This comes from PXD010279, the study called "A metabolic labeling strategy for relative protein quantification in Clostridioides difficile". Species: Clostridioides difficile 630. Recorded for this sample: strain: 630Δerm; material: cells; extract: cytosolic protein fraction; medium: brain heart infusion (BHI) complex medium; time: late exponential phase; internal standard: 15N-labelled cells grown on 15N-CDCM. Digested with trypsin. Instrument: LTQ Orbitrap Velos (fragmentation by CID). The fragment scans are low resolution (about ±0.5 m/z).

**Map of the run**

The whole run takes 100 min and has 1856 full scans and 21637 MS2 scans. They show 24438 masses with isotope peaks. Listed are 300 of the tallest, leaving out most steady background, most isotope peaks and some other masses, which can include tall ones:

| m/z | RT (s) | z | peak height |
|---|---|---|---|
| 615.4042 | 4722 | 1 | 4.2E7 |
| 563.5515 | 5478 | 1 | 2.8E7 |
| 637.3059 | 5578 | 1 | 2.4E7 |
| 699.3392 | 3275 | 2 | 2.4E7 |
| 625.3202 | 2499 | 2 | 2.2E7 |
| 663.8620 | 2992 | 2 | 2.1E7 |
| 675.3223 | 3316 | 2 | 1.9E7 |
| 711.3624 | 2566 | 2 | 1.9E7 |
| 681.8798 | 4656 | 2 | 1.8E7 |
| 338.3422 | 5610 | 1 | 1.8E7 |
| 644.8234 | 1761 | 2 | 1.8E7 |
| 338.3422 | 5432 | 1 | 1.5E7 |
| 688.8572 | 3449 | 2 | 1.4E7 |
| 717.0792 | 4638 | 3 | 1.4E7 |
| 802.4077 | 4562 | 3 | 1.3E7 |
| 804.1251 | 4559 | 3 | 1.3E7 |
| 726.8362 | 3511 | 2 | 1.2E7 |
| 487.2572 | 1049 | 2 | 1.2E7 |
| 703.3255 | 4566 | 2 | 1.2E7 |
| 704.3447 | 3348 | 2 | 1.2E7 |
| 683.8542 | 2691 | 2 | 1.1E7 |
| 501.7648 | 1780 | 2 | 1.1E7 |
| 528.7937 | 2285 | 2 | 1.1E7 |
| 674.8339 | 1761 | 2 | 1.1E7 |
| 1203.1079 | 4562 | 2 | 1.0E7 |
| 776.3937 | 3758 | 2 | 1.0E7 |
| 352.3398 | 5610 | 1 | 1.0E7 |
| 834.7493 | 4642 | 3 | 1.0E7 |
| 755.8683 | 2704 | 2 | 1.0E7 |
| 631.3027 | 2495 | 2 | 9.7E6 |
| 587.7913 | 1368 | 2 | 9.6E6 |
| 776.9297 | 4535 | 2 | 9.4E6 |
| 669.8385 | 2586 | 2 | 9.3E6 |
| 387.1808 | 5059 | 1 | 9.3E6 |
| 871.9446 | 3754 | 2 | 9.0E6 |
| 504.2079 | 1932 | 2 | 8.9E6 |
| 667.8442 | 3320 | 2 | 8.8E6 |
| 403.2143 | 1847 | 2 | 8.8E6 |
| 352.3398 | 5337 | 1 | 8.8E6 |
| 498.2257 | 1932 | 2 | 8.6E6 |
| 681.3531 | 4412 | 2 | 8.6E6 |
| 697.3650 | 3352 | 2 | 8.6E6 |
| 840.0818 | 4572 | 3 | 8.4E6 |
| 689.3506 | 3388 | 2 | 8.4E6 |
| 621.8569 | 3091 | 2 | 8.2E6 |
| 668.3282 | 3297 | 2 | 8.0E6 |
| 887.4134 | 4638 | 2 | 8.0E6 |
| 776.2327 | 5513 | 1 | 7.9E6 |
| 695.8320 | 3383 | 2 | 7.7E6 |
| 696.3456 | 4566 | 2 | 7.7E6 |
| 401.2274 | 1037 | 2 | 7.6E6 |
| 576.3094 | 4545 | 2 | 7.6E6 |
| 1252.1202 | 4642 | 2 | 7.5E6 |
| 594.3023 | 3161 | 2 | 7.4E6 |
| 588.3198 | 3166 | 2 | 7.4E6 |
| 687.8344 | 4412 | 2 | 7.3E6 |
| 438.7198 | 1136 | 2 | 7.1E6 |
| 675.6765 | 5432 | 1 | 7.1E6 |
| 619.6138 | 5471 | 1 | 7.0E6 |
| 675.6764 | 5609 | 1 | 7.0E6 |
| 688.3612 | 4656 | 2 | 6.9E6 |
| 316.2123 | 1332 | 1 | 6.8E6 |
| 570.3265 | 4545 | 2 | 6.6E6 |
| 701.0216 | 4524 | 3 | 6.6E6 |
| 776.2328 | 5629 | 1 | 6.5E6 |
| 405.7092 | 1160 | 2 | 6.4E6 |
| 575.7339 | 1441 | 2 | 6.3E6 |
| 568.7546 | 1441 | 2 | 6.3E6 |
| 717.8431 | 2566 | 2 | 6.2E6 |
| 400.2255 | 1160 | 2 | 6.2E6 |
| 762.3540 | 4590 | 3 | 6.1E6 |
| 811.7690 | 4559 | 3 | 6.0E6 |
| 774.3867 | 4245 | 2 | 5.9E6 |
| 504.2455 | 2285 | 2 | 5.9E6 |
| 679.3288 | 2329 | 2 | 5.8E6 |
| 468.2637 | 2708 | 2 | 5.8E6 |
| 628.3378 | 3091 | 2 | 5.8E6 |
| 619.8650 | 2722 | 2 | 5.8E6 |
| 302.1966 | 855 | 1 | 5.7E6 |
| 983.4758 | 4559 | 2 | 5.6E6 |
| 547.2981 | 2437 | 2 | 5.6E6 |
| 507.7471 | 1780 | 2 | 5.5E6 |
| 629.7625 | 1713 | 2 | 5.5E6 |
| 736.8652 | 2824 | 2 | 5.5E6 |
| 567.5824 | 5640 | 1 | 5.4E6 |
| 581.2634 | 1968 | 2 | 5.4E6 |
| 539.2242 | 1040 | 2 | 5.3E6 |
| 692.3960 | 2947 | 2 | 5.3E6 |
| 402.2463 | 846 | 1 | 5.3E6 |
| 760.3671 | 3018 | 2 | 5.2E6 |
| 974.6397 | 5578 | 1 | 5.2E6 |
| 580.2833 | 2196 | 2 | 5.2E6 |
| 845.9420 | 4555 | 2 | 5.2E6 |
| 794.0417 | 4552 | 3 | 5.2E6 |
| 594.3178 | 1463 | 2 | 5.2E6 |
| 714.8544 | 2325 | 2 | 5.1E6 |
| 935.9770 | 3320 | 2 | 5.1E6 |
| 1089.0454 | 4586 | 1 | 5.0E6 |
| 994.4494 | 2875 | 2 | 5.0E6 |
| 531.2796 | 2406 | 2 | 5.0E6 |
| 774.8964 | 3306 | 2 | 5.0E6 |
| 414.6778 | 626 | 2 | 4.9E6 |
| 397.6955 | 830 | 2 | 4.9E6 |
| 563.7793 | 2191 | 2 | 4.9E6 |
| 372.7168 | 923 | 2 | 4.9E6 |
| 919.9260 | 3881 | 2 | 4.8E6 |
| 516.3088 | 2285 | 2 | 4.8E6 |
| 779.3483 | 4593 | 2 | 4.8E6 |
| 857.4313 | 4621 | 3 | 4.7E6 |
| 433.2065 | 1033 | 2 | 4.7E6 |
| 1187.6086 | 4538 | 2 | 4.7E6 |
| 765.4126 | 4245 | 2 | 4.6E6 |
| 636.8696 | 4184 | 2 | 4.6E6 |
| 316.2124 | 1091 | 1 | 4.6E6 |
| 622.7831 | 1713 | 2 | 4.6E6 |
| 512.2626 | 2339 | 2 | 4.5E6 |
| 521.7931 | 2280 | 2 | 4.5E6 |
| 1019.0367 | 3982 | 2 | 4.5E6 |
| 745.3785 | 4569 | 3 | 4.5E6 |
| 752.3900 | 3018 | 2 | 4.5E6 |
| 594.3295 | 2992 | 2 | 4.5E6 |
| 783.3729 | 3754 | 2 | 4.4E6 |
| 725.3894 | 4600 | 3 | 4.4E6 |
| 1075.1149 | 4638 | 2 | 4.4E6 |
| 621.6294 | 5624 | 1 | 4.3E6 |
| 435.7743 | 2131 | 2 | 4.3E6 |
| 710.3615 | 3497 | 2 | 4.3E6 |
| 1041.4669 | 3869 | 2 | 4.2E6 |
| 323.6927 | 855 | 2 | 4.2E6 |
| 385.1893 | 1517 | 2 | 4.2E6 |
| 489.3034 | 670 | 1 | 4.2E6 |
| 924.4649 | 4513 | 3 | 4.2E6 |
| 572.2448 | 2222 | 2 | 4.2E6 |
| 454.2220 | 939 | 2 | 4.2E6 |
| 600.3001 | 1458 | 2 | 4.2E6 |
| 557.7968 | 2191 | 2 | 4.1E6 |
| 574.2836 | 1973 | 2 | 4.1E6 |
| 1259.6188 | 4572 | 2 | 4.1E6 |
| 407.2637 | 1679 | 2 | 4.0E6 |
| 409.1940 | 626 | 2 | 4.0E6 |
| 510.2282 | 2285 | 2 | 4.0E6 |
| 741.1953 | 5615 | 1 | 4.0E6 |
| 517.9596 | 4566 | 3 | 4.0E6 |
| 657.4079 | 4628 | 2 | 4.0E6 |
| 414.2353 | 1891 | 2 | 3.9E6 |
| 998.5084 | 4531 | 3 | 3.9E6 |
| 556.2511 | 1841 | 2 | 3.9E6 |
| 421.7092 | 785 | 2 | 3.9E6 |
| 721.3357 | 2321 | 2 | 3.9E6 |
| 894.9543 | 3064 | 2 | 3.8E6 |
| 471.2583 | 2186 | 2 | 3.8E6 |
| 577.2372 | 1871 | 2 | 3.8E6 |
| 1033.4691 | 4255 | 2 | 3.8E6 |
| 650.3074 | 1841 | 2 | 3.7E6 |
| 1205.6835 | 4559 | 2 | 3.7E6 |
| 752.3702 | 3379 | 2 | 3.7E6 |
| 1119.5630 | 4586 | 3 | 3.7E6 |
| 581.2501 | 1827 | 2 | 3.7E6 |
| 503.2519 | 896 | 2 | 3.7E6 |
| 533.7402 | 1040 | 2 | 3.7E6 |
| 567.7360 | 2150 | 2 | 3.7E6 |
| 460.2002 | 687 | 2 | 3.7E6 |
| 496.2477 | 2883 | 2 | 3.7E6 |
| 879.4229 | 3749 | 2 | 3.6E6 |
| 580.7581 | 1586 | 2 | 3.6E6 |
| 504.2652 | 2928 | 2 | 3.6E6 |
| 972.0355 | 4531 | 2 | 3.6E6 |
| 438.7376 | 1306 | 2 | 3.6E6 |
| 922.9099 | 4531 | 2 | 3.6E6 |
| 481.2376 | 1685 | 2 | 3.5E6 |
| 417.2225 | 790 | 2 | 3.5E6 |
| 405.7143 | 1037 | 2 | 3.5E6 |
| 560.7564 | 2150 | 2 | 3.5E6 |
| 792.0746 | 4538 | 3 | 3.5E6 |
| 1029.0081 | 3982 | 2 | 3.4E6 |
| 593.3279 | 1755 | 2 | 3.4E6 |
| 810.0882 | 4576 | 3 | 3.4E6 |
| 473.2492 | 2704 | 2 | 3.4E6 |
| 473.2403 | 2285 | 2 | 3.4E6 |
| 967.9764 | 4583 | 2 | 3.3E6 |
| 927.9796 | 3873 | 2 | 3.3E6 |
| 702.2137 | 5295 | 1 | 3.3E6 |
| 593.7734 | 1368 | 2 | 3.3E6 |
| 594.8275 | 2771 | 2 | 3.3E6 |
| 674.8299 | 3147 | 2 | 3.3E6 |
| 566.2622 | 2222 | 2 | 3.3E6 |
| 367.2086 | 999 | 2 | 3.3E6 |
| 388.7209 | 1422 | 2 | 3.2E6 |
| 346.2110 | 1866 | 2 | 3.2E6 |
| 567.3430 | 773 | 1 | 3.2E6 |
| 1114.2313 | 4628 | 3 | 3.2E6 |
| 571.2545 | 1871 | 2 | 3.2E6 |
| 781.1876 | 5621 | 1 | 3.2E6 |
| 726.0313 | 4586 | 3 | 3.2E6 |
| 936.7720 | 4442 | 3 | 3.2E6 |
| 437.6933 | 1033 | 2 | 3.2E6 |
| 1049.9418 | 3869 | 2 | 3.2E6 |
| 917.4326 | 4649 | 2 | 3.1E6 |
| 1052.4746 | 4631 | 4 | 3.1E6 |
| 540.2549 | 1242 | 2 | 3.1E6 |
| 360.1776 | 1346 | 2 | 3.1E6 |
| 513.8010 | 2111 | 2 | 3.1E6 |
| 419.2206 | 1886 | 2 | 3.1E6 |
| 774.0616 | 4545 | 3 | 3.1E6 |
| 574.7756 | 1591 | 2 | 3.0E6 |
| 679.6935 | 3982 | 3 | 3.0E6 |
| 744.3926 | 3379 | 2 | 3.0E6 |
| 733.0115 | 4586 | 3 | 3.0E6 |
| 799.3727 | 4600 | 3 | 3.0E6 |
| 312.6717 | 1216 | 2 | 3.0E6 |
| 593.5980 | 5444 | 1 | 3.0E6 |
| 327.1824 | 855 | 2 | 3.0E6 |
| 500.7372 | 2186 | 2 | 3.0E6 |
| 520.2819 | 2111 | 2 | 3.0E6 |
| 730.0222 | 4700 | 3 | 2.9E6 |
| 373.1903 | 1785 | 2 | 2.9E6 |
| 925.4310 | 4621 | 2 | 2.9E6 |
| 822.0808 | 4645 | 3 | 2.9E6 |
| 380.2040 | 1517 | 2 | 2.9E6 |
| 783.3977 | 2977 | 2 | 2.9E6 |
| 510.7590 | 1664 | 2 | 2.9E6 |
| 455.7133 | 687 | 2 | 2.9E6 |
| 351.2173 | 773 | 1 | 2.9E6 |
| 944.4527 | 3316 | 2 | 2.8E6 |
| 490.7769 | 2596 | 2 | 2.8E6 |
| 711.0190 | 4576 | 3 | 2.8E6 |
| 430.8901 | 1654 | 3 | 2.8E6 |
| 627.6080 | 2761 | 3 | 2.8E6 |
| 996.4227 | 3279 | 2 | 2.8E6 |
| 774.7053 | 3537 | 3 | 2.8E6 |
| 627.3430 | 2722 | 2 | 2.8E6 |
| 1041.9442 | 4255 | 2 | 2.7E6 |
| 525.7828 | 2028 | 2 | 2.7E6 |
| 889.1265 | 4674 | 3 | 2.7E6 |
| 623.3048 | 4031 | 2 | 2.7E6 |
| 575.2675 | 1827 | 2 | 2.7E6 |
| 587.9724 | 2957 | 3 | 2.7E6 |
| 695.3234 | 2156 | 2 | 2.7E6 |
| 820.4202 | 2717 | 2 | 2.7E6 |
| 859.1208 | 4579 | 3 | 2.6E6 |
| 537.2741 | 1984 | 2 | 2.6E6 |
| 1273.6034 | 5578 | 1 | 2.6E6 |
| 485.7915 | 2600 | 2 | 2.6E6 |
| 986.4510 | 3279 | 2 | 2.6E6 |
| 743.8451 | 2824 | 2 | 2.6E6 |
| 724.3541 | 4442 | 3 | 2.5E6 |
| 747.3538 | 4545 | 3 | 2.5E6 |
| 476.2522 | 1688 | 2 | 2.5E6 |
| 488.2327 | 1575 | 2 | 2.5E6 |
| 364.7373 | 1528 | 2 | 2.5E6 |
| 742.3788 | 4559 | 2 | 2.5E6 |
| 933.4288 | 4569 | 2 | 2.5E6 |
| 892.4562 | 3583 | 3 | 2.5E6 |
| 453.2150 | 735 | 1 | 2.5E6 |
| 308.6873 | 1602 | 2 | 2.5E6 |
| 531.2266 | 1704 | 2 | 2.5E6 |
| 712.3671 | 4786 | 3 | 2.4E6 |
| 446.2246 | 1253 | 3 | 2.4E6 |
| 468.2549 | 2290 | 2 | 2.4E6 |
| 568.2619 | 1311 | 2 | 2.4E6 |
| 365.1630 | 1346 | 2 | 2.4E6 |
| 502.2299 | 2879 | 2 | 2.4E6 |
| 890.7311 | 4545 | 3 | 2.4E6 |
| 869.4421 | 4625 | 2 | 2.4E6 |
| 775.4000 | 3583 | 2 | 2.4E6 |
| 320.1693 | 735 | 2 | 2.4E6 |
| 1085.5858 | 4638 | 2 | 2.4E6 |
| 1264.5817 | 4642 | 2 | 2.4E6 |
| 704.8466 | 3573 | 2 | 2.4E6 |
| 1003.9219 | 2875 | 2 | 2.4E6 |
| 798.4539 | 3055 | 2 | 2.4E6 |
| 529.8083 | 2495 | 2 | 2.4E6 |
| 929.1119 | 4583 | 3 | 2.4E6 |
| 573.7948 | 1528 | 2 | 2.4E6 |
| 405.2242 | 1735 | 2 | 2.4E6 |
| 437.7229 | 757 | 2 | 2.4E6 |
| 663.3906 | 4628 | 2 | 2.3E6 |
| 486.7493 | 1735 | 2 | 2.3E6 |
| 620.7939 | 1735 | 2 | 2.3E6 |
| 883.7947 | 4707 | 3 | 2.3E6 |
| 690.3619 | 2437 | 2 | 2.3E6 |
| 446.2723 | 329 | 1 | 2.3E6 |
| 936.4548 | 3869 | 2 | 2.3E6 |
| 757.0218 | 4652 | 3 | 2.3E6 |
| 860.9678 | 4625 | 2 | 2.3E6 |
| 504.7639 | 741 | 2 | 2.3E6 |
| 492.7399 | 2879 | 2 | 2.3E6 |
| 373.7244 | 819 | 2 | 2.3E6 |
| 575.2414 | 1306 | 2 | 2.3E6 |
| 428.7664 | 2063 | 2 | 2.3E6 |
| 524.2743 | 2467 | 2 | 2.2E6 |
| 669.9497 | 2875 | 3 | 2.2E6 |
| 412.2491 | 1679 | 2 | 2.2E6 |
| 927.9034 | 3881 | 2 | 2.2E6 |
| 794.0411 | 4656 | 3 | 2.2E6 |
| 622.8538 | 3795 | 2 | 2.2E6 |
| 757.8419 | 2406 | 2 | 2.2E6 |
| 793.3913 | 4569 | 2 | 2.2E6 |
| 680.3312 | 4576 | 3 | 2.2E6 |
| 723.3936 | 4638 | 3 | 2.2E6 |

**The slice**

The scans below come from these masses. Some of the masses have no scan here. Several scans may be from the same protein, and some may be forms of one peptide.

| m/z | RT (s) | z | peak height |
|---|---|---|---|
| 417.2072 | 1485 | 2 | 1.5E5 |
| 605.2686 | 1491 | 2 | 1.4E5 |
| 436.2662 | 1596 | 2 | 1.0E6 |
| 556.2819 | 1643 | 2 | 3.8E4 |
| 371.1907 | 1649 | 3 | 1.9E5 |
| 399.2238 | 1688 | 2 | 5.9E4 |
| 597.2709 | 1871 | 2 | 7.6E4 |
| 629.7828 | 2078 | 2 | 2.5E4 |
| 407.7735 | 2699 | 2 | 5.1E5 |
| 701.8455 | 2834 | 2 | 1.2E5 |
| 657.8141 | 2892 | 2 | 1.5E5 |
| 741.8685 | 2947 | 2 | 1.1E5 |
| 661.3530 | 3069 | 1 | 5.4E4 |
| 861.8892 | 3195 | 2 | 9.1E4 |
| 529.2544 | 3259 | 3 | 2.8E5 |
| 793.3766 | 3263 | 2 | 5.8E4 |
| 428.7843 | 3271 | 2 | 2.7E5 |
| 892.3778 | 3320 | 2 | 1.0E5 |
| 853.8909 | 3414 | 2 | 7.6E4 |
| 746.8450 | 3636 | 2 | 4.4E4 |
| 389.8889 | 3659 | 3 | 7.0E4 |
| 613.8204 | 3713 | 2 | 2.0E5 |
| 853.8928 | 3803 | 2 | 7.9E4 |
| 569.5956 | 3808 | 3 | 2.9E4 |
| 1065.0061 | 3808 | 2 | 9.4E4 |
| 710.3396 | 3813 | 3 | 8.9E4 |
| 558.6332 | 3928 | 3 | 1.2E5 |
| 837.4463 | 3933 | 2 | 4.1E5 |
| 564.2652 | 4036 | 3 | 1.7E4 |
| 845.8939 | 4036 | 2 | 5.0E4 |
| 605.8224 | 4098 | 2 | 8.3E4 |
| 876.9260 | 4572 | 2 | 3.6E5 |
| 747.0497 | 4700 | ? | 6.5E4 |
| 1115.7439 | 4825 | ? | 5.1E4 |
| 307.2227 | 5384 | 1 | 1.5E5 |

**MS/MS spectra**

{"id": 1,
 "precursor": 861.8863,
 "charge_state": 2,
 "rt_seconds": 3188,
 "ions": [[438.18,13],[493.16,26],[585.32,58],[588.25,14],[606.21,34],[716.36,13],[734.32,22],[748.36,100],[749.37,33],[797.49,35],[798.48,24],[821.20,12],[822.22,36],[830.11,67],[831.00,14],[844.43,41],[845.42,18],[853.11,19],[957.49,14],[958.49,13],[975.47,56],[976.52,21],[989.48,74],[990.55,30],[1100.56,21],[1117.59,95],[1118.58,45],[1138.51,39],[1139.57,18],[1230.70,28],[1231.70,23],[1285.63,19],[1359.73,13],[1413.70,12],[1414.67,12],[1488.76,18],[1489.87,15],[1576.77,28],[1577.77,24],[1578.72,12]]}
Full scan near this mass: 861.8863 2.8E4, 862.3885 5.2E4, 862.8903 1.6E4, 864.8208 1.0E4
Putative peptide: SM(ox)EEIQQLYM(ox)QYK (99%)
From: glutamine synthetase (glnA, Q18BL0)
Peaks accounted for:
438.18  y3
493.16  b4
585.32  y4
588.25  b5-18
606.21  b5
716.36  b6-18
734.32  b6
748.36  y5
749.37  y5 M+1
844.43  y6-17 or b7-18
853.11  precursor-18^2
957.49  b8-18
975.47  b8
976.52  b8 M+1
989.48  y7
990.55  y7 M+1
1100.56  y8-17
1117.59  y8
1118.58  y8 M+1
1138.51  b9
1139.57  b9 M+1
1230.70  y9
1231.70  y9 M+1
1285.63  b10
1359.73  y10
1413.70  b11
1414.67  b11 M+1
1488.76  y11
1489.87  y11 M+1
1576.77  b12
1577.77  b12 M+1

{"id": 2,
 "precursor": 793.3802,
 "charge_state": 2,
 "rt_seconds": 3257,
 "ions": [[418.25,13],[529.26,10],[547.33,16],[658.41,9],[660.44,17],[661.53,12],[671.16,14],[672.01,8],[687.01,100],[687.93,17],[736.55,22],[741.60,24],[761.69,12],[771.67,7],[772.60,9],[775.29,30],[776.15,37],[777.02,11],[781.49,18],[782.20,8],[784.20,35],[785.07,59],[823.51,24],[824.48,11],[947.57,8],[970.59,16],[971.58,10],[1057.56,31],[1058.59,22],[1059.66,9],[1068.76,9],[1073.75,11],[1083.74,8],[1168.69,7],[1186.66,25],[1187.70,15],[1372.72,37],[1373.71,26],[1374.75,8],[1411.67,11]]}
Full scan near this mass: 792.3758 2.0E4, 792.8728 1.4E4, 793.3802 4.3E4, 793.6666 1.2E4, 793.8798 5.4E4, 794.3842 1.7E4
Putative peptide: NVGEESFYLEKDR (99%)
From: glutamine synthetase (glnA, Q18BL0)
Peaks accounted for:
418.25  y3
529.26  b5
547.33  y4
658.41  y10^2
660.44  y5
687.01  y11^2
736.55  y12^2
784.20  precursor-18^2
823.51  y6
824.48  y6 M+1
970.59  y7
971.58  y7 M+1
1057.56  y8
1058.59  y8 M+1
1186.66  y9
1187.70  y9 M+1
1372.72  y11
1373.71  y11 M+1
1411.67  b12

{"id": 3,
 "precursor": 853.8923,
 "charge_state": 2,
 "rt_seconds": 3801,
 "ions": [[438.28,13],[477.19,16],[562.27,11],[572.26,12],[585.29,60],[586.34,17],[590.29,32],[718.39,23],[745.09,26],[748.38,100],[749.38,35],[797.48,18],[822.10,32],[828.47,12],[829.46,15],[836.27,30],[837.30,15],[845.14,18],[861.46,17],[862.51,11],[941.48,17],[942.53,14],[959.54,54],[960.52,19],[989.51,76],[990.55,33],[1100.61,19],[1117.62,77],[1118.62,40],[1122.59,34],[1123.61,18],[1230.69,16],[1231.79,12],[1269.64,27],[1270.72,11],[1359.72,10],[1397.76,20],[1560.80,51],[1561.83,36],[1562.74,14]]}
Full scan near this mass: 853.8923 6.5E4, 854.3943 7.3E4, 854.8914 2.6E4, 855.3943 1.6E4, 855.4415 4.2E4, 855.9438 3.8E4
Against scan 1, this peptide measures about 15.99 Da lighter. The peaks in common include scan 1's y3, y4, y5, y7, y8, y9 and y10. Shifted by that mass: scan 1's b4 to 477.19, b5 to 590.29, b6 to 718.39, b8 to 959.54, b9 to 1122.59.
Putative peptide: SMEEIQQLYM(ox)QYK (99%)
From: glutamine synthetase (glnA, Q18BL0)
Peaks accounted for:
438.28  y3
477.19  b4
562.27  a5
572.26  b5-18
585.29  y4
586.34  y4 M+1
590.29  b5
718.39  b6
745.09  y11^2
748.38  y5
749.38  y5 M+1
828.47  b7-18
829.46  b7-17
845.14  precursor-18^2
861.46  y6
862.51  y6 M+1
941.48  b8-18
959.54  b8
960.52  b8 M+1
989.51  y7
990.55  y7 M+1
1100.61  y8-17
1117.62  y8
1118.62  y8 M+1
1122.59  b9
1123.61  b9 M+1
1230.69  y9
1231.79  y9 M+1
1269.64  b10
1270.72  b10 M+1
1359.72  y10
1397.76  b11
1560.80  b12
1561.83  b12 M+1

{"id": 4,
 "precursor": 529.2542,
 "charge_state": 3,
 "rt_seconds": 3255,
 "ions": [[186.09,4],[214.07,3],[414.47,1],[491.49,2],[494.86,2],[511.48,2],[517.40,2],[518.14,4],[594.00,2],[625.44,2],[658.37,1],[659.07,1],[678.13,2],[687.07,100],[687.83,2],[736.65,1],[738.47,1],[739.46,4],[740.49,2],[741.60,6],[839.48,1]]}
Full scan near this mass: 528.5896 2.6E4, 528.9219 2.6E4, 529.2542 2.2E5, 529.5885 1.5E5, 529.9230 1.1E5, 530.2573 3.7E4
Putative peptide: NVGEESFYLEKDR (90%)
From: glutamine synthetase (glnA, Q18BL0)
Peaks accounted for:
186.09  a2
214.07  b2
491.49  y12^3
594.00  y9^2
687.07  y11^2

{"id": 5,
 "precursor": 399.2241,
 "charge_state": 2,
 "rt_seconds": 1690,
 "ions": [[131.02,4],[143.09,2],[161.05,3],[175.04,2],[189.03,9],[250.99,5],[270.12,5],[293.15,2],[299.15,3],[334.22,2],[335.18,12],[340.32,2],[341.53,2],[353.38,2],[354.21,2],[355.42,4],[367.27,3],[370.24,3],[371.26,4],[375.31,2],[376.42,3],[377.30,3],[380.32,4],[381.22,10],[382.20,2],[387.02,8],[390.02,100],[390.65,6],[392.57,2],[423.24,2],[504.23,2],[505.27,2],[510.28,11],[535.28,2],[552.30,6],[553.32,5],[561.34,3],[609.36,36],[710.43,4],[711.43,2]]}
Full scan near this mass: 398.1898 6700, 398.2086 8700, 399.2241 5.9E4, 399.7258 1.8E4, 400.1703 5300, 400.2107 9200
Putative peptide: STVSLYK (60%); else another sequence or form (40%)
From: Multiprotein-complex assembly TPR repeat-containing protein (CD630_21230, Q185R2), if the peptide is right
Peaks accounted for:
161.05  a2
189.03  b2
270.12  b3-18
293.15  y2-17
375.31  b4
390.02  precursor-18^2
423.24  y3
510.28  y4
609.36  y5
710.43  y6
711.43  y6 M+1

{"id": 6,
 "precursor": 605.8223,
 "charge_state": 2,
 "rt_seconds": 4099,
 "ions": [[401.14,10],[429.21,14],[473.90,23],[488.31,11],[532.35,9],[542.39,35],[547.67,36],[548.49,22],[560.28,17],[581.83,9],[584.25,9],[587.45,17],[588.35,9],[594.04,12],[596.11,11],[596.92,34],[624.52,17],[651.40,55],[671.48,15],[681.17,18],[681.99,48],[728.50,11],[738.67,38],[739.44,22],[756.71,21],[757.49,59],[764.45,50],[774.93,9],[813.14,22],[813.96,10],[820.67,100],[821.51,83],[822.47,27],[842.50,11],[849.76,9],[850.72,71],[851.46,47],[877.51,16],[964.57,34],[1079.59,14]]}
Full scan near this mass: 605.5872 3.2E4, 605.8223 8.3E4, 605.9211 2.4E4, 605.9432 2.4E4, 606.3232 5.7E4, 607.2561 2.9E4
Putative peptide: MDSLLYVIEK (99%)
From: glutamine synthetase (glnA, Q18BL0)
Peaks accounted for:
429.21  b4-18
488.31  y4
560.28  b5
596.92  precursor-18^2
651.40  y5
764.45  y6
877.51  y7
964.57  y8
1079.59  y9

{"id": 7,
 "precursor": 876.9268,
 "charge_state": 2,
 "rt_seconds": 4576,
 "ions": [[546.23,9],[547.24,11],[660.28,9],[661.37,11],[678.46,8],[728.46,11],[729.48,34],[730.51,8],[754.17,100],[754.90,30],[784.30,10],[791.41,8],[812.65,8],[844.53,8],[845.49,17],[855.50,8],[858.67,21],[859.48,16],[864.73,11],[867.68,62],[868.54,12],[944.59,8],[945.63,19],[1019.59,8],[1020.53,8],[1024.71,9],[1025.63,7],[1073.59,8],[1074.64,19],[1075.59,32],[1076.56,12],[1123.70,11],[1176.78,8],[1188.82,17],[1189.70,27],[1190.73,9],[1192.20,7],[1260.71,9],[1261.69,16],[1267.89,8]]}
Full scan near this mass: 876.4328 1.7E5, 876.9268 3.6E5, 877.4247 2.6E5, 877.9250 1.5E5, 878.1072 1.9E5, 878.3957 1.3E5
Putative peptide: FVSLMGVDLGGNATDEK (90%)
From: glutamine synthetase (glnA, Q18BL0)
Peaks accounted for:
546.23  y5-17
660.28  y6-17
754.17  y15^2
791.41  y8
867.68  precursor-18^2
944.59  b9-18
1261.69  b13

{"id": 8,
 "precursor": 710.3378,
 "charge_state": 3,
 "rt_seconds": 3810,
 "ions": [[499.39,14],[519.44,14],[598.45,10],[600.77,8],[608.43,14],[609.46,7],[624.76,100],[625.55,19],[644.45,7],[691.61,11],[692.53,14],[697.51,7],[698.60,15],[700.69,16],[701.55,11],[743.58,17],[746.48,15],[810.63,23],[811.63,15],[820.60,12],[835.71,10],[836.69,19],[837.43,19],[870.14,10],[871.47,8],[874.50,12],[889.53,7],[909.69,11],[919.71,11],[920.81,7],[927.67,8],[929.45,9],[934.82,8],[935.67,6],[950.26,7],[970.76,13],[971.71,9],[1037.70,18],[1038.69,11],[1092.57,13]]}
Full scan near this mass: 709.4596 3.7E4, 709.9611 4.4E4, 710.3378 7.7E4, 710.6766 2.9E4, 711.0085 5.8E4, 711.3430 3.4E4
Putative peptide: SSLENLGDLYYQNQDIEK (90%)
From: Multiprotein-complex assembly TPR repeat-containing protein (CD630_21230, Q185R2)
Peaks accounted for:
519.44  y8^2
600.77  y9^2
644.45  b6
692.53  b12^2
743.58  y12^2
746.48  y6
874.50  y7
927.67  b16^2
929.45  b9
1037.70  y8
1038.69  y8 M+1
1092.57  b10

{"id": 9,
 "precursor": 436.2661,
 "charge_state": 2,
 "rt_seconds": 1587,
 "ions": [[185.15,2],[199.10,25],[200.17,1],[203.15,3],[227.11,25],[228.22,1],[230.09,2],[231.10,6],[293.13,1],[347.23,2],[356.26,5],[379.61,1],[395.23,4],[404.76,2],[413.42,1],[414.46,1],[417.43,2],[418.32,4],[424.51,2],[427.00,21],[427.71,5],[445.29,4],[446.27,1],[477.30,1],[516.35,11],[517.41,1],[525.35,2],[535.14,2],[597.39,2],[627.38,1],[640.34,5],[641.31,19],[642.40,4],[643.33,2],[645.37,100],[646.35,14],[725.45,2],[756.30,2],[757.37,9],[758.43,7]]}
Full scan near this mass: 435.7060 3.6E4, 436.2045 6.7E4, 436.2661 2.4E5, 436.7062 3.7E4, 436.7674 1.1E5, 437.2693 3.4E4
Putative peptide: IIEAGIQK (99%)
From: glutamine synthetase (glnA, Q18BL0)
Peaks accounted for:
199.10  a2
227.11  b2
356.26  b3
427.00  precursor-18^2
445.29  y4
446.27  y4 M+1
516.35  y5
517.41  y5 M+1
597.39  b6
645.37  y6
646.35  y6 M+1
725.45  b7

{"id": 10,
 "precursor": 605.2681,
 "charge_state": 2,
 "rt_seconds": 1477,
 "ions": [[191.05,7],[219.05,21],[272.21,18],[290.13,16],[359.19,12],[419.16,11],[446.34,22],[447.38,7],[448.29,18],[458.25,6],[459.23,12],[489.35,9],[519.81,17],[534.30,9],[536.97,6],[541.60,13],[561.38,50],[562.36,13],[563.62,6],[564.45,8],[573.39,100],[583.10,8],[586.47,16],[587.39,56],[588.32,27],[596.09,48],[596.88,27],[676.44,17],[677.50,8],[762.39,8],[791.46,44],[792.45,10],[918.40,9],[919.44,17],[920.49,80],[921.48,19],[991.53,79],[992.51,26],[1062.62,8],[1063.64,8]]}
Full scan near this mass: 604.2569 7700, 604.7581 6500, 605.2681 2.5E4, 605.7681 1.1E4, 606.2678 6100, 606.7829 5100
Putative peptide: M(ox)AAEDDITEAK (99%)
From: Multiprotein-complex assembly TPR repeat-containing protein (CD630_21230, Q185R2)
Peaks accounted for:
191.05  a2
219.05  b2
272.21  b3-18 or y5-18^2
290.13  b3
419.16  b4
448.29  y4
534.30  b5
561.38  y5
562.36  y5 M+1
596.09  precursor-18^2
676.44  y6
677.50  y6 M+1
762.39  b7
791.46  y7
792.45  y7 M+1
920.49  y8
921.48  y8 M+1
991.53  y9
1062.62  y10

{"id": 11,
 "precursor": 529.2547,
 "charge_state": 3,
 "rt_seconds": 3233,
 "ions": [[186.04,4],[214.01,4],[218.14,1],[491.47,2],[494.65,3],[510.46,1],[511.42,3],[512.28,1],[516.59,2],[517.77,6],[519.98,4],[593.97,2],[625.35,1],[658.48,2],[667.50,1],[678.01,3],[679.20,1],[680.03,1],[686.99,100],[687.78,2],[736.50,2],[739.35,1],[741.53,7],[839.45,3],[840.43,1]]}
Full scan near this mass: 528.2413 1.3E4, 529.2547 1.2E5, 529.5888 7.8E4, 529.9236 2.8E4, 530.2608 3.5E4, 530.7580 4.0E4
Same precursor as scan 4 and at about the same time. The peaks in common include that scan's b2, y9^2 and y11^2.
Putative peptide: NVGEESFYLEKDR (90%)
From: glutamine synthetase (glnA, Q18BL0)
Peaks accounted for:
186.04  a2
214.01  b2
593.97  y9^2
658.48  y10^2
678.01  y11-18^2
686.99  y11^2

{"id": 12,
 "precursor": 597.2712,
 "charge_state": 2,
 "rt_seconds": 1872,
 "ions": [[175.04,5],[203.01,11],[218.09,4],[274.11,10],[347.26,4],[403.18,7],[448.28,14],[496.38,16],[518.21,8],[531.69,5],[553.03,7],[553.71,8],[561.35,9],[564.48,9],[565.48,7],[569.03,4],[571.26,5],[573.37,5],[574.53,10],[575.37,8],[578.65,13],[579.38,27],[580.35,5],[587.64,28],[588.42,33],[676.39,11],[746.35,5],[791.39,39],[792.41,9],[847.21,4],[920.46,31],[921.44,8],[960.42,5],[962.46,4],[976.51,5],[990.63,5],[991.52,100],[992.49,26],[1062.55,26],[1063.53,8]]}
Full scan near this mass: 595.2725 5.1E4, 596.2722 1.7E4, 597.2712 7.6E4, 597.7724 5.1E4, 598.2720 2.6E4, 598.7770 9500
Against scan 10, the neutral mass is about 15.99 Da lighter. The peaks in common include that scan's y4, y5, y6, y7, y8, y9 and y10. Moved by the same mass: that scan's b2 to 203.01, b3 to 274.11, b4 to 403.18, b5 to 518.21, b7 to 746.35.
Putative peptide: MAAEDDITEAK (99%)
From: Multiprotein-complex assembly TPR repeat-containing protein (CD630_21230, Q185R2)
Peaks accounted for:
175.04  a2
203.01  b2
218.09  y2
274.11  b3
347.26  y3
403.18  b4
448.28  y4
496.38  y9^2
518.21  b5
531.69  y10^2
561.35  y5
588.42  precursor-18^2
676.39  y6
746.35  b7
791.39  y7
792.41  y7 M+1
920.46  y8
921.44  y8 M+1
976.51  b9
991.52  y9
992.49  y9 M+1
1062.55  y10
1063.53  y10 M+1

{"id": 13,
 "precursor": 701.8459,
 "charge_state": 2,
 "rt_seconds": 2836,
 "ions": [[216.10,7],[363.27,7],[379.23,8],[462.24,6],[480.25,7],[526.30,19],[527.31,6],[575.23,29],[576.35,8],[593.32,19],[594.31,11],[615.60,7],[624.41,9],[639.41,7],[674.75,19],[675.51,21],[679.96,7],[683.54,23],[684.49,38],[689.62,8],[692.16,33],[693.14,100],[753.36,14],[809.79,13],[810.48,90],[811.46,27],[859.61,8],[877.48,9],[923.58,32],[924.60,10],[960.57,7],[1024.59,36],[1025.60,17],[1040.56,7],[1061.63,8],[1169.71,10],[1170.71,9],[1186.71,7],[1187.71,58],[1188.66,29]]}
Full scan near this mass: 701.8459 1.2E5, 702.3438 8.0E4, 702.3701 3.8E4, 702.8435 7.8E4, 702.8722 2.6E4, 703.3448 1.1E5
Putative peptide: SQYTLGNIYESK (99%)
From: Multiprotein-complex assembly TPR repeat-containing protein (CD630_21230, Q185R2)
Peaks accounted for:
216.10  b2
363.27  y3
379.23  b3
462.24  b4-18
480.25  b4
526.30  y4
527.31  y4 M+1
575.23  b5-18
593.32  b5
639.41  y5
693.14  precursor-18^2
753.36  y6
810.48  y7
811.46  y7 M+1
859.61  b8-18
877.48  b8
923.58  y8
924.60  y8 M+1
1024.59  y9
1025.60  y9 M+1
1040.56  b9
1169.71  b10 or y10-18
1187.71  y10
1188.66  y10 M+1

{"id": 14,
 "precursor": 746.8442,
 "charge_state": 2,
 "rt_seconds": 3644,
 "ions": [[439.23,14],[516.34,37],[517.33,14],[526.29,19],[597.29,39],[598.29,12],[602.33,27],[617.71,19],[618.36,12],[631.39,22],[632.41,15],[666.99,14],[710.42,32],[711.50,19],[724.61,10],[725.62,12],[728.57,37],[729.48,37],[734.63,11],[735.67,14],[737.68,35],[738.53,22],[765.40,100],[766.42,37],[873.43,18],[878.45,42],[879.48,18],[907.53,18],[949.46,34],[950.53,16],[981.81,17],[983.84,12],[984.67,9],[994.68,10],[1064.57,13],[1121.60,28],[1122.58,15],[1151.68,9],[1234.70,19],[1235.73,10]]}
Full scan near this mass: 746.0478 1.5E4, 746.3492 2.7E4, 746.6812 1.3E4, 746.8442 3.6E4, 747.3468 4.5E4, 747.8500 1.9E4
Putative peptide: EELGDAIYYYEK (99%)
From: Multiprotein-complex assembly TPR repeat-containing protein (CD630_21230, Q185R2)
Peaks accounted for:
439.23  y3
526.29  b5-18
597.29  b6-18
598.29  b6-18 M+1
602.33  y4
710.42  b7-18
711.50  b7-18 M+1
728.57  b7
737.68  precursor-18^2
765.40  y5
766.42  y5 M+1
873.43  b8-18
878.45  y6
879.48  y6 M+1
949.46  y7
950.53  y7 M+1
1064.57  y8
1121.60  y9
1122.58  y9 M+1
1234.70  y10
1235.73  y10 M+1

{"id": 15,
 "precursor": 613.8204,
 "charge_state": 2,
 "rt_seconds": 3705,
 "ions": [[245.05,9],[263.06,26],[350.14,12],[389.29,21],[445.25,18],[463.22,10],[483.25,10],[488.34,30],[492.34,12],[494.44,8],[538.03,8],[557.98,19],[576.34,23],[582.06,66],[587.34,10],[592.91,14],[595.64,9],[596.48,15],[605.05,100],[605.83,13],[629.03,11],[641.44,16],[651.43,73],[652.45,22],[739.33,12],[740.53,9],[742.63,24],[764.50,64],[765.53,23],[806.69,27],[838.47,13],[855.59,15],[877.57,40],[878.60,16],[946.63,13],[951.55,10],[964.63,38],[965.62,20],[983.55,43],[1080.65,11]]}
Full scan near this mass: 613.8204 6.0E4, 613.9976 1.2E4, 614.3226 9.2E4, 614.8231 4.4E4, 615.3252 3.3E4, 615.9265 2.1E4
Compared with scan 6, the neutral mass is about 16.00 Da heavier. Shared peaks include that scan's y4, y5, y6, y7 and y8. Shifted by that mass: that scan's b5 to 576.34.
Putative peptide: M(ox)DSLLYVIEK (99%)
From: glutamine synthetase (glnA, Q18BL0)
Peaks accounted for:
245.05  b2-18
263.06  b2
350.14  b3
389.29  y3
445.25  b4-18
463.22  b4
488.34  y4
576.34  b5
605.05  precursor-18^2
651.43  y5
652.45  y5 M+1
739.33  b6
764.50  y6
765.53  y6 M+1
838.47  b7
877.57  y7
878.60  y7 M+1
946.63  y8-18
951.55  b8
964.63  y8
965.62  y8 M+1
1080.65  b9

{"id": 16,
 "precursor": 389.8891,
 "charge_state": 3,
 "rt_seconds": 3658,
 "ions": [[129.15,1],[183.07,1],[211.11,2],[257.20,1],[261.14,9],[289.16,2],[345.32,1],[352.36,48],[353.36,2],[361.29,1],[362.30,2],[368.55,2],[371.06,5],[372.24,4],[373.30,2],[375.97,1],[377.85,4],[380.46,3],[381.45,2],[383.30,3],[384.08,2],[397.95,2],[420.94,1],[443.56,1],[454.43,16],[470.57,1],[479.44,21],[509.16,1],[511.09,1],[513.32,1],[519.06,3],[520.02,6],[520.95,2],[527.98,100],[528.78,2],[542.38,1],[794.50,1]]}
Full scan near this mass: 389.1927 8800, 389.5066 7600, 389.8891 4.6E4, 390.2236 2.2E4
Putative peptide: IPAFLIHDNK (99%)
From: glutamine synthetase (glnA, Q18BL0)
Peaks accounted for:
211.11  b2
261.14  y2
352.36  y9^3
454.43  b8^2
479.44  y8^2
527.98  y9^2

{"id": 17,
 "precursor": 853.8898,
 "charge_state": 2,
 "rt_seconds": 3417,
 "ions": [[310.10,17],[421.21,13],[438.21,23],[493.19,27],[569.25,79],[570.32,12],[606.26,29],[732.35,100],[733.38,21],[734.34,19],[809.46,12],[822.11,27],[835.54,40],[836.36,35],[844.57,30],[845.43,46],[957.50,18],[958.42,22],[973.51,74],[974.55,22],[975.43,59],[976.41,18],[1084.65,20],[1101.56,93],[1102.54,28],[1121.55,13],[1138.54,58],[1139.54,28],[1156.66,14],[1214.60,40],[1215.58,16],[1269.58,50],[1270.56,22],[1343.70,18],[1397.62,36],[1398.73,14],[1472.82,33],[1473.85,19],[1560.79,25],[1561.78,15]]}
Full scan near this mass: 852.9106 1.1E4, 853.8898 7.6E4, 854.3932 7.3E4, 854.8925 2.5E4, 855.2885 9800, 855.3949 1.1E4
The same precursor as scan 3, but 6 min earlier. A modification may sit on another residue here, which would move the fragments between the two sites. Shared peaks include that scan's b10, b11, b12 and y3.
Putative peptide: SM(ox)EEIQQLYMQYK (99%)
From: glutamine synthetase (glnA, Q18BL0)
Peaks accounted for:
310.10  y2
421.21  y3-17
438.21  y3
493.19  b4
569.25  y4
570.32  y4 M+1
606.26  b5
732.35  y5
733.38  y5 M+1
734.34  b6
845.43  y6
957.50  b8-18
958.42  b8-17
973.51  y7
974.55  y7 M+1
975.43  b8
976.41  b8 M+1
1101.56  y8
1102.54  y8 M+1
1121.55  b9-17
1138.54  b9
1139.54  b9 M+1
1214.60  y9
1215.58  y9 M+1
1269.58  b10
1270.56  b10 M+1
1343.70  y10
1397.62  b11
1398.73  b11 M+1
1472.82  y11
1473.85  y11 M+1
1560.79  b12
1561.78  b12 M+1

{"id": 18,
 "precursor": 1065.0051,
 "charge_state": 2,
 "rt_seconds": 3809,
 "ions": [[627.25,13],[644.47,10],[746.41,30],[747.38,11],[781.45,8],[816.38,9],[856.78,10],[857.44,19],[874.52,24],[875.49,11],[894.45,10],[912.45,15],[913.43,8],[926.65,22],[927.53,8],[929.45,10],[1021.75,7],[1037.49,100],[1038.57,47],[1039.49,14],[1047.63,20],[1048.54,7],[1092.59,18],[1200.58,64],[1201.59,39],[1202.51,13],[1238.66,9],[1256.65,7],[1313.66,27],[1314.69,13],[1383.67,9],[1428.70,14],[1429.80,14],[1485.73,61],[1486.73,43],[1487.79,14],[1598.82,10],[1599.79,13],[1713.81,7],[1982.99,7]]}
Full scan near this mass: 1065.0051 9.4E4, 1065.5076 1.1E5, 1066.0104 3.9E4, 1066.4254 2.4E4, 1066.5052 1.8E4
The same neutral mass as scan 8, at another charge and at about the same time. The peaks in common include scan 8's b6, b9, b10, y6, y7 and y8.
Putative peptide: SSLENLGDLYYQNQDIEK (99%)
From: Multiprotein-complex assembly TPR repeat-containing protein (CD630_21230, Q185R2)
Peaks accounted for:
627.25  b6-17
644.47  b6
746.41  y6
747.38  y6 M+1
816.38  b8
874.52  y7
875.49  y7 M+1
912.45  b9-17
913.43  b9-17 M+1
929.45  b9
1021.75  y17^2
1037.49  y8
1038.57  y8 M+1
1092.59  b10
1200.58  y9
1201.59  y9 M+1
1238.66  b11-17
1313.66  y10
1314.69  y10 M+1
1383.67  b12
1428.70  y11
1429.80  y11 M+1
1485.73  y12
1486.73  y12 M+1
1598.82  y13
1982.99  b17

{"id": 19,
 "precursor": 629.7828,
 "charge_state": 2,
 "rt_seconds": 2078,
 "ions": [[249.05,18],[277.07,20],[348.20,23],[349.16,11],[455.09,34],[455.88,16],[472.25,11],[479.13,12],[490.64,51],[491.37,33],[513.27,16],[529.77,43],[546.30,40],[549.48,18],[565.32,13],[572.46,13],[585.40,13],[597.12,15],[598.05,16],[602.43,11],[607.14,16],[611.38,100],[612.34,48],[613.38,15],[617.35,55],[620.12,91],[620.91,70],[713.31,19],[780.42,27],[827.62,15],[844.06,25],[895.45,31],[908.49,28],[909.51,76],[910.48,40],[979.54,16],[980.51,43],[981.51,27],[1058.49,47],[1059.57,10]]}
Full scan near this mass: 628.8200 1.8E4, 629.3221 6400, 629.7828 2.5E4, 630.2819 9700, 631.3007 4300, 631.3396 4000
Putative peptide: AEYDYAN(deam)GNIK (50%); else AEYDYANGN(deam)IK (40%)
The fragments leave the site open.
From: endopeptidase La (CD630_05640, Q189A7)
Fragments explained for the first candidate:
479.13  b4
529.77  y9^2
546.30  y5
585.40  y10-18^2
617.35  y6
713.31  b6
780.42  y7
895.45  y8
1058.49  y9
1059.57  y9 M+1

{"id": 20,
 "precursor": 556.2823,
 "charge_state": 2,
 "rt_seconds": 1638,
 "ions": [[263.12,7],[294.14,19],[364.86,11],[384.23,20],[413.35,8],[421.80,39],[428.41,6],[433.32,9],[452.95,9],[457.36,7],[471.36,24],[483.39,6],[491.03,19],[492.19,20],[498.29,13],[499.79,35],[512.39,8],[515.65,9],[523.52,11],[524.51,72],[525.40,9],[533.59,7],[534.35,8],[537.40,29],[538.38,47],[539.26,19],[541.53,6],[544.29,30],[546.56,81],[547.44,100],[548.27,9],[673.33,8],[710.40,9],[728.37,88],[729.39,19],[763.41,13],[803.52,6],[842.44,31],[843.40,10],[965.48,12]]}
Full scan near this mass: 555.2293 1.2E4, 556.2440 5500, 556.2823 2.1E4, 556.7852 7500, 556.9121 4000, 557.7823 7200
Putative peptide: LGVNPEM(ox)AHK (99%)
From: glutamine synthetase (glnA, Q18BL0)
Peaks accounted for:
364.86  y6^2
384.23  b4
421.80  y7^2
471.36  y8^2
483.39  b9^2
499.79  y9^2
547.44  precursor-18^2
710.40  y6-18
728.37  y6
729.39  y6 M+1
842.44  y7
843.40  y7 M+1
965.48  b9

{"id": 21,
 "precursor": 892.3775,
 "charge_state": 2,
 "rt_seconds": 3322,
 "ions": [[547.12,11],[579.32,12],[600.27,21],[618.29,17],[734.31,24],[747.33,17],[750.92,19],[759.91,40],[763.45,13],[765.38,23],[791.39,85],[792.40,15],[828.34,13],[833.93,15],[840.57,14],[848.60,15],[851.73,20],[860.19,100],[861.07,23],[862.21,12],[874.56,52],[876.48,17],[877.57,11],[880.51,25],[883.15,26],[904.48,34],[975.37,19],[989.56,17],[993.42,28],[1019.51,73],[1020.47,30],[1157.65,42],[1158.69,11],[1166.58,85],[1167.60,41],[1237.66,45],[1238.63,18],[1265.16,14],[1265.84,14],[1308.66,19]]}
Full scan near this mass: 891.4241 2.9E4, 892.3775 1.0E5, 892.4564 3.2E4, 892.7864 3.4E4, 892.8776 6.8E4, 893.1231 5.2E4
Putative peptide: SGSEDAAFDLGNM(ox)YYK (99%)
From: Multiprotein-complex assembly TPR repeat-containing protein (CD630_21230, Q185R2)
Peaks accounted for:
547.12  b6
600.27  b7-18
618.29  b7
734.31  y5
747.33  b8-18
765.38  b8
791.39  y6
792.40  y6 M+1
880.51  b9
904.48  y7
975.37  b10-18
993.42  b10
1019.51  y8
1020.47  y8 M+1
1166.58  y9
1167.60  y9 M+1
1237.66  y10
1238.63  y10 M+1
1308.66  y11

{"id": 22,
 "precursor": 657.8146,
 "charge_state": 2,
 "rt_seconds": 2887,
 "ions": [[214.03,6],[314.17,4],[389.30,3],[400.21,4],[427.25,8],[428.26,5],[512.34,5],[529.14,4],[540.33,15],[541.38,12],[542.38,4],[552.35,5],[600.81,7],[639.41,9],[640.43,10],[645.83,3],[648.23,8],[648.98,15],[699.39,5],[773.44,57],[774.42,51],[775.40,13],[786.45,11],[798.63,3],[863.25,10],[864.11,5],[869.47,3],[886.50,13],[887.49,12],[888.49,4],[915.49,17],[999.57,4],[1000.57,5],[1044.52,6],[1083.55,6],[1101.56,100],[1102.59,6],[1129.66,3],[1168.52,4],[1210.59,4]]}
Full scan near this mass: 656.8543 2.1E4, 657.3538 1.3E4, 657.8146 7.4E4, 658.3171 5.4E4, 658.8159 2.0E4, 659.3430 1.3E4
Against scan 2, the neutral mass is about 271.13 Da lighter. Recurring here: scan 2's b5. Moved by the same mass: that scan's y5 to 389.30 (y3 here), y6 to 552.35 (y4 here), y7 to 699.39 (y5 here), y8 to 786.45 (y6 here), y9 to 915.49 (y7 here).
Putative peptide: NVGEESFYLEK (99%)
From: glutamine synthetase (glnA, Q18BL0)
Peaks accounted for:
214.03  b2
389.30  y3
400.21  b4
512.34  b5-17
529.14  b5
552.35  y4
600.81  y10^2
648.98  precursor-18^2
699.39  y5
786.45  y6
915.49  y7
1044.52  y8
1083.55  y9-18
1101.56  y9
1102.59  y9 M+1
1168.52  b10

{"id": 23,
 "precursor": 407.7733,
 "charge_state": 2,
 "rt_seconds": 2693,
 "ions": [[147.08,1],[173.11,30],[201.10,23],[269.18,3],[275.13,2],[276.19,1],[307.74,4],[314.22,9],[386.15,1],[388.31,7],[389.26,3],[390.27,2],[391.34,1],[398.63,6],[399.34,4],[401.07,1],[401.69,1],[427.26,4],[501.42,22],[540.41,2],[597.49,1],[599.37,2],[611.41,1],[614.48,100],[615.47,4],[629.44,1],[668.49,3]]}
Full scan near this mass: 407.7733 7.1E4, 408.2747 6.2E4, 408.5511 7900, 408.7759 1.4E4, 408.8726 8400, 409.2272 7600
Putative peptide: SLIILQK (50%); else SLIIIQK (50%)
The sequence fits with Ile and with Leu.
From: glutamine synthetase (glnA, Q18BL0)
Fragments explained for the first candidate:
173.11  a2
201.10  b2
307.74  y5^2
314.22  b3
388.31  y3
427.26  b4
501.42  y4
540.41  b5
614.48  y5
615.47  y5 M+1
668.49  b6

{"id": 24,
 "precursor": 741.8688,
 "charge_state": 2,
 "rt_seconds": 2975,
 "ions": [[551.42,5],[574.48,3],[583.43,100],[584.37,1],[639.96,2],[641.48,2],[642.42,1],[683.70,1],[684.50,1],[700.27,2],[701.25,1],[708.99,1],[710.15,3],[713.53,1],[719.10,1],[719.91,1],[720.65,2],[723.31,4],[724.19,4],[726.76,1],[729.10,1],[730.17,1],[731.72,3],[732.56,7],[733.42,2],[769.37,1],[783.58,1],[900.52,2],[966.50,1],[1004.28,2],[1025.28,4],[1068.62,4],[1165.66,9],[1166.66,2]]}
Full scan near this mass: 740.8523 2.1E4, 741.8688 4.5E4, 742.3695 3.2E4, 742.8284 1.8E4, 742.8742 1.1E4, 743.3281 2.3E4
Putative peptide: FGIPPATVYENM(ox)K (98%)
From: glutamine synthetase (glnA, Q18BL0)
Peaks accounted for:
574.48  y10-18^2
583.43  b6
584.37  b6 M+1
639.96  y11^2
684.50  b7
700.27  y5
783.58  b8
900.52  y7
1068.62  y9
1165.66  y10
1166.66  y10 M+1

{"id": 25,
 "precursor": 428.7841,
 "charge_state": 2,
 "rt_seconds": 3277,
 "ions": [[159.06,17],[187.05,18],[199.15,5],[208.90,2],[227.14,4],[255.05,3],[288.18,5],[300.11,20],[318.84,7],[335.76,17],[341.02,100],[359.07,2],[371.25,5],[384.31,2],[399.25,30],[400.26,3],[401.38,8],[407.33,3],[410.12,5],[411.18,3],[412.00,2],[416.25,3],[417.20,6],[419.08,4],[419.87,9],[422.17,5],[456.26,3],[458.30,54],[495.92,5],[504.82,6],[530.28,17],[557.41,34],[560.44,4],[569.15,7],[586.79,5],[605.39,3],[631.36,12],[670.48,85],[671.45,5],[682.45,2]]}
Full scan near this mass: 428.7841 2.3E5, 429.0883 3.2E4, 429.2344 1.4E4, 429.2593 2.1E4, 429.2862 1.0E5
Putative peptide: SVLVGLIR (99%)
From: glutamine synthetase (glnA, Q18BL0)
Peaks accounted for:
159.06  a2
187.05  b2
288.18  y2
300.11  b3
335.76  y6^2
371.25  a4
384.31  y3-17
399.25  b4
400.26  b4 M+1
401.38  y3
419.87  precursor-18^2
456.26  b5
458.30  y4
557.41  y5
670.48  y6
671.45  y6 M+1
682.45  b7

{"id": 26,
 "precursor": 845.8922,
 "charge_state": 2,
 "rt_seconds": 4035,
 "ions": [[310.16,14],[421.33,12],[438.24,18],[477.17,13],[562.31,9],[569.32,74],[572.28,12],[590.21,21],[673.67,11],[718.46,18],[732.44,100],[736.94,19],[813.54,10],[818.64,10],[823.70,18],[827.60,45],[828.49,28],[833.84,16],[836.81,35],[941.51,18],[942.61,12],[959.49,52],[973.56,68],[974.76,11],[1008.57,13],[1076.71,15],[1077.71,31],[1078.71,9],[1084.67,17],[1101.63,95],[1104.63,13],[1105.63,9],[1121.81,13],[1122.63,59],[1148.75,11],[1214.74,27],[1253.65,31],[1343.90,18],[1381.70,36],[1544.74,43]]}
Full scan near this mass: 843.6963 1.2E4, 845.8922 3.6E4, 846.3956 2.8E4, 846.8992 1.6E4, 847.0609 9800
Relative to scan 17, the neutral mass is about 16.00 Da lighter. Recurring here: scan 17's y2, y3, y4, y5, y7, y8, y9 and y10. Moved by the same mass: scan 17's b4 to 477.17, b5 to 590.21, b6 to 718.46, b8 to 959.49, b9 to 1122.63.
Putative peptide: SMEEIQQLYMQYK (99%)
From: glutamine synthetase (glnA, Q18BL0)
Peaks accounted for:
310.16  y2
421.33  y3-17
438.24  y3
477.17  b4
562.31  a5
569.32  y4
572.28  b5-18
590.21  b5
718.46  b6
732.44  y5
736.94  y11^2
836.81  precursor-18^2
941.51  b8-18
942.61  b8-18 M+1
959.49  b8
973.56  y7
1084.67  y8-17
1101.63  y8
1104.63  b9-18
1105.63  b9-18 M+1
1122.63  b9
1214.74  y9
1253.65  b10
1343.90  y10
1381.70  b11
1544.74  b12

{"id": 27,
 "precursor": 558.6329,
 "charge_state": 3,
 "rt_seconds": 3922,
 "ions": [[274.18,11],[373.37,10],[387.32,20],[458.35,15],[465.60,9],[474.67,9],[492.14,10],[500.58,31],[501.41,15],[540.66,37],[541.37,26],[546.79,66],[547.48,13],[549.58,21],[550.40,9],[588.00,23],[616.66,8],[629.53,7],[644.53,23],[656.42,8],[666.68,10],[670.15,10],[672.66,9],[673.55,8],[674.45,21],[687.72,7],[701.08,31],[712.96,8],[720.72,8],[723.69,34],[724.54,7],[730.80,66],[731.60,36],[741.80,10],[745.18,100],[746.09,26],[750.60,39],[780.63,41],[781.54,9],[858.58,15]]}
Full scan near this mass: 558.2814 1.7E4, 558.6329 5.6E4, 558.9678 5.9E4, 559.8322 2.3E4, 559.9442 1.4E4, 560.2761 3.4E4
Putative peptide: FSTPLQAADNELLVR (99%)
From: glutamine synthetase (glnA, Q18BL0)
Peaks accounted for:
274.18  y2
373.37  b7^2
387.32  y3
465.60  y8^2
500.58  y4
588.00  b11^2
629.53  y5
644.53  b12^2
656.42  b6-18
670.15  y12^2
674.45  b6
701.08  b13^2
720.72  y13^2
750.60  b14^2
858.58  y7

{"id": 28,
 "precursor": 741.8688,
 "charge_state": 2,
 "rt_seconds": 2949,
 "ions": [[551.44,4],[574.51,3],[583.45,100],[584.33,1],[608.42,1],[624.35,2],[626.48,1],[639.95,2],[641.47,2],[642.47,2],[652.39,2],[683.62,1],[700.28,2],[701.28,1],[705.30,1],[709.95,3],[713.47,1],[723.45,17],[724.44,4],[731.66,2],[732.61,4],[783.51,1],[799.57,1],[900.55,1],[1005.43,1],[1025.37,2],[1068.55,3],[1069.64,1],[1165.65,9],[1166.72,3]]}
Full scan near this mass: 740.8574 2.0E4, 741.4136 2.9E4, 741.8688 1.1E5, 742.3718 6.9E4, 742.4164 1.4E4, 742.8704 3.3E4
The same precursor as scan 24 and at about the same time. Shared peaks include scan 24's b8, y5, y9, y10 and y11^2.
Putative peptide: FGIPPATVYENM(ox)K (99%)
From: glutamine synthetase (glnA, Q18BL0)
Peaks accounted for:
574.51  y10-18^2
583.45  b6 or y10^2
639.95  y11^2
700.28  y5
701.28  y5 M+1
783.51  b8
1068.55  y9
1069.64  y9 M+1
1165.65  y10
1166.72  y10 M+1

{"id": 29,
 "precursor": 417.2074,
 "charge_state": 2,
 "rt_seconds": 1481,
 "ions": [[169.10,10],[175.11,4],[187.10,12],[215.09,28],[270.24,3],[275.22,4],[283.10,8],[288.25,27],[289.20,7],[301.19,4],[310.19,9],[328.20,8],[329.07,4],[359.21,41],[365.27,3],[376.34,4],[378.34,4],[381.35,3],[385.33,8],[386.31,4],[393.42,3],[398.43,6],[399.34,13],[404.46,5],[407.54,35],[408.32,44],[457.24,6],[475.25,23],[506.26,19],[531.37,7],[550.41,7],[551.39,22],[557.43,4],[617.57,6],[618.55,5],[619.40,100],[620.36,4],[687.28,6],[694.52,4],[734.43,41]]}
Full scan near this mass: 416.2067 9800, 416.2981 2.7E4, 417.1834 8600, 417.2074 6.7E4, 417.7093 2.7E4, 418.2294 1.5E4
Putative peptide: VDLM(ox)PDK (99%)
From: glutamine synthetase (glnA, Q18BL0)
Peaks accounted for:
187.10  a2
215.09  b2
310.19  b3-18
328.20  b3
359.21  y3
408.32  precursor-18^2
457.24  b4-18
475.25  b4
506.26  y4
619.40  y5
620.36  y5 M+1
687.28  b6
734.43  y6

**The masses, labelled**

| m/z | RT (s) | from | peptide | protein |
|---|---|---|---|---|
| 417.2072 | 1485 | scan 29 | VDLM(ox)PDK | glnA |
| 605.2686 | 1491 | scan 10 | M(ox)AAEDDITEAK | Multiprotein-complex assembly TPR repeat-containing protein (Q185R2) |
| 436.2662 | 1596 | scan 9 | IIEAGIQK | glnA |
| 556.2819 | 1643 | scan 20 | LGVNPEM(ox)AHK | glnA |
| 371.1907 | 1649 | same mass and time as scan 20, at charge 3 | LGVNPEM(ox)AHK | glnA |
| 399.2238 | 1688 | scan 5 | STVSLYK (uncertain) | Multiprotein-complex assembly TPR repeat-containing protein (Q185R2), if the peptide is right |
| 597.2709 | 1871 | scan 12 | MAAEDDITEAK | Multiprotein-complex assembly TPR repeat-containing protein (Q185R2) |
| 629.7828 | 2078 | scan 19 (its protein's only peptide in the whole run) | AEYDYAN(deam)GNIK (site uncertain) | endopeptidase La (Q189A7) (rests on one peptide) |
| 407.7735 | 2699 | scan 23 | SLIILQK (I or L uncertain) | glnA |
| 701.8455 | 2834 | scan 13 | SQYTLGNIYESK | Multiprotein-complex assembly TPR repeat-containing protein (Q185R2) |
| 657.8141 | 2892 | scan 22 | NVGEESFYLEK | glnA |
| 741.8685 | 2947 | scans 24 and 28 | FGIPPATVYENM(ox)K | glnA |
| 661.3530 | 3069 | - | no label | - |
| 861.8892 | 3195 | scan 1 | SM(ox)EEIQQLYM(ox)QYK | glnA |
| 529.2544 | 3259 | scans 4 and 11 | NVGEESFYLEKDR | glnA |
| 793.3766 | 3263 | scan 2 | NVGEESFYLEKDR | glnA |
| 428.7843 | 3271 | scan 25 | SVLVGLIR | glnA |
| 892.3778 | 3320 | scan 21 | SGSEDAAFDLGNM(ox)YYK | Multiprotein-complex assembly TPR repeat-containing protein (Q185R2) |
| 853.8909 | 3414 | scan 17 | SM(ox)EEIQQLYMQYK | glnA |
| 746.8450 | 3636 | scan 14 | EELGDAIYYYEK | Multiprotein-complex assembly TPR repeat-containing protein (Q185R2) |
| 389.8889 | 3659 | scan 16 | IPAFLIHDNK | glnA |
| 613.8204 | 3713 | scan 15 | M(ox)DSLLYVIEK | glnA |
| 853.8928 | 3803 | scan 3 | SMEEIQQLYM(ox)QYK | glnA |
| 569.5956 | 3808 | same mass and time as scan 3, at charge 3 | SMEEIQQLYM(ox)QYK | glnA |
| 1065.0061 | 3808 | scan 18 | SSLENLGDLYYQNQDIEK | Multiprotein-complex assembly TPR repeat-containing protein (Q185R2) |
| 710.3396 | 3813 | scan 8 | SSLENLGDLYYQNQDIEK | Multiprotein-complex assembly TPR repeat-containing protein (Q185R2) |
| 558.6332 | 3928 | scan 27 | FSTPLQAADNELLVR | glnA |
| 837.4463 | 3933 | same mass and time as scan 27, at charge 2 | FSTPLQAADNELLVR | glnA |
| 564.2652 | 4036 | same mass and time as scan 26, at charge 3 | SMEEIQQLYMQYK | glnA |
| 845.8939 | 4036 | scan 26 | SMEEIQQLYMQYK | glnA |
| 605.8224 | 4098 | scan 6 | MDSLLYVIEK | glnA |
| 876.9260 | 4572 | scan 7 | FVSLMGVDLGGNATDEK | glnA |
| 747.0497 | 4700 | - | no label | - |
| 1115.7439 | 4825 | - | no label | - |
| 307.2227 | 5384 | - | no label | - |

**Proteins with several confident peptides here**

- Scans 1, 2, 3, 4, 6, 7, 9, 11, 15, 16, 17, 20, 22, 23, 24, 25, 26, 27, 28 and 29: 13 peptides of glutamine synthetase (glnA, Q18BL0). These scans cover residues 1-10, 30-46, 84-90, 116-125, 218-234, 262-276, 392-399, 455-467, 488-500, 542-549 and 616-628 of its 632 residues.
- Scans 8, 10, 12, 13, 14, 18 and 21: 5 peptides of Multiprotein-complex assembly TPR repeat-containing protein (CD630_21230, Q185R2). These scans cover residues 52-63, 79-94, 256-267, 299-309 and 339-356 of its 623 residues. Scan 5 may belong here too.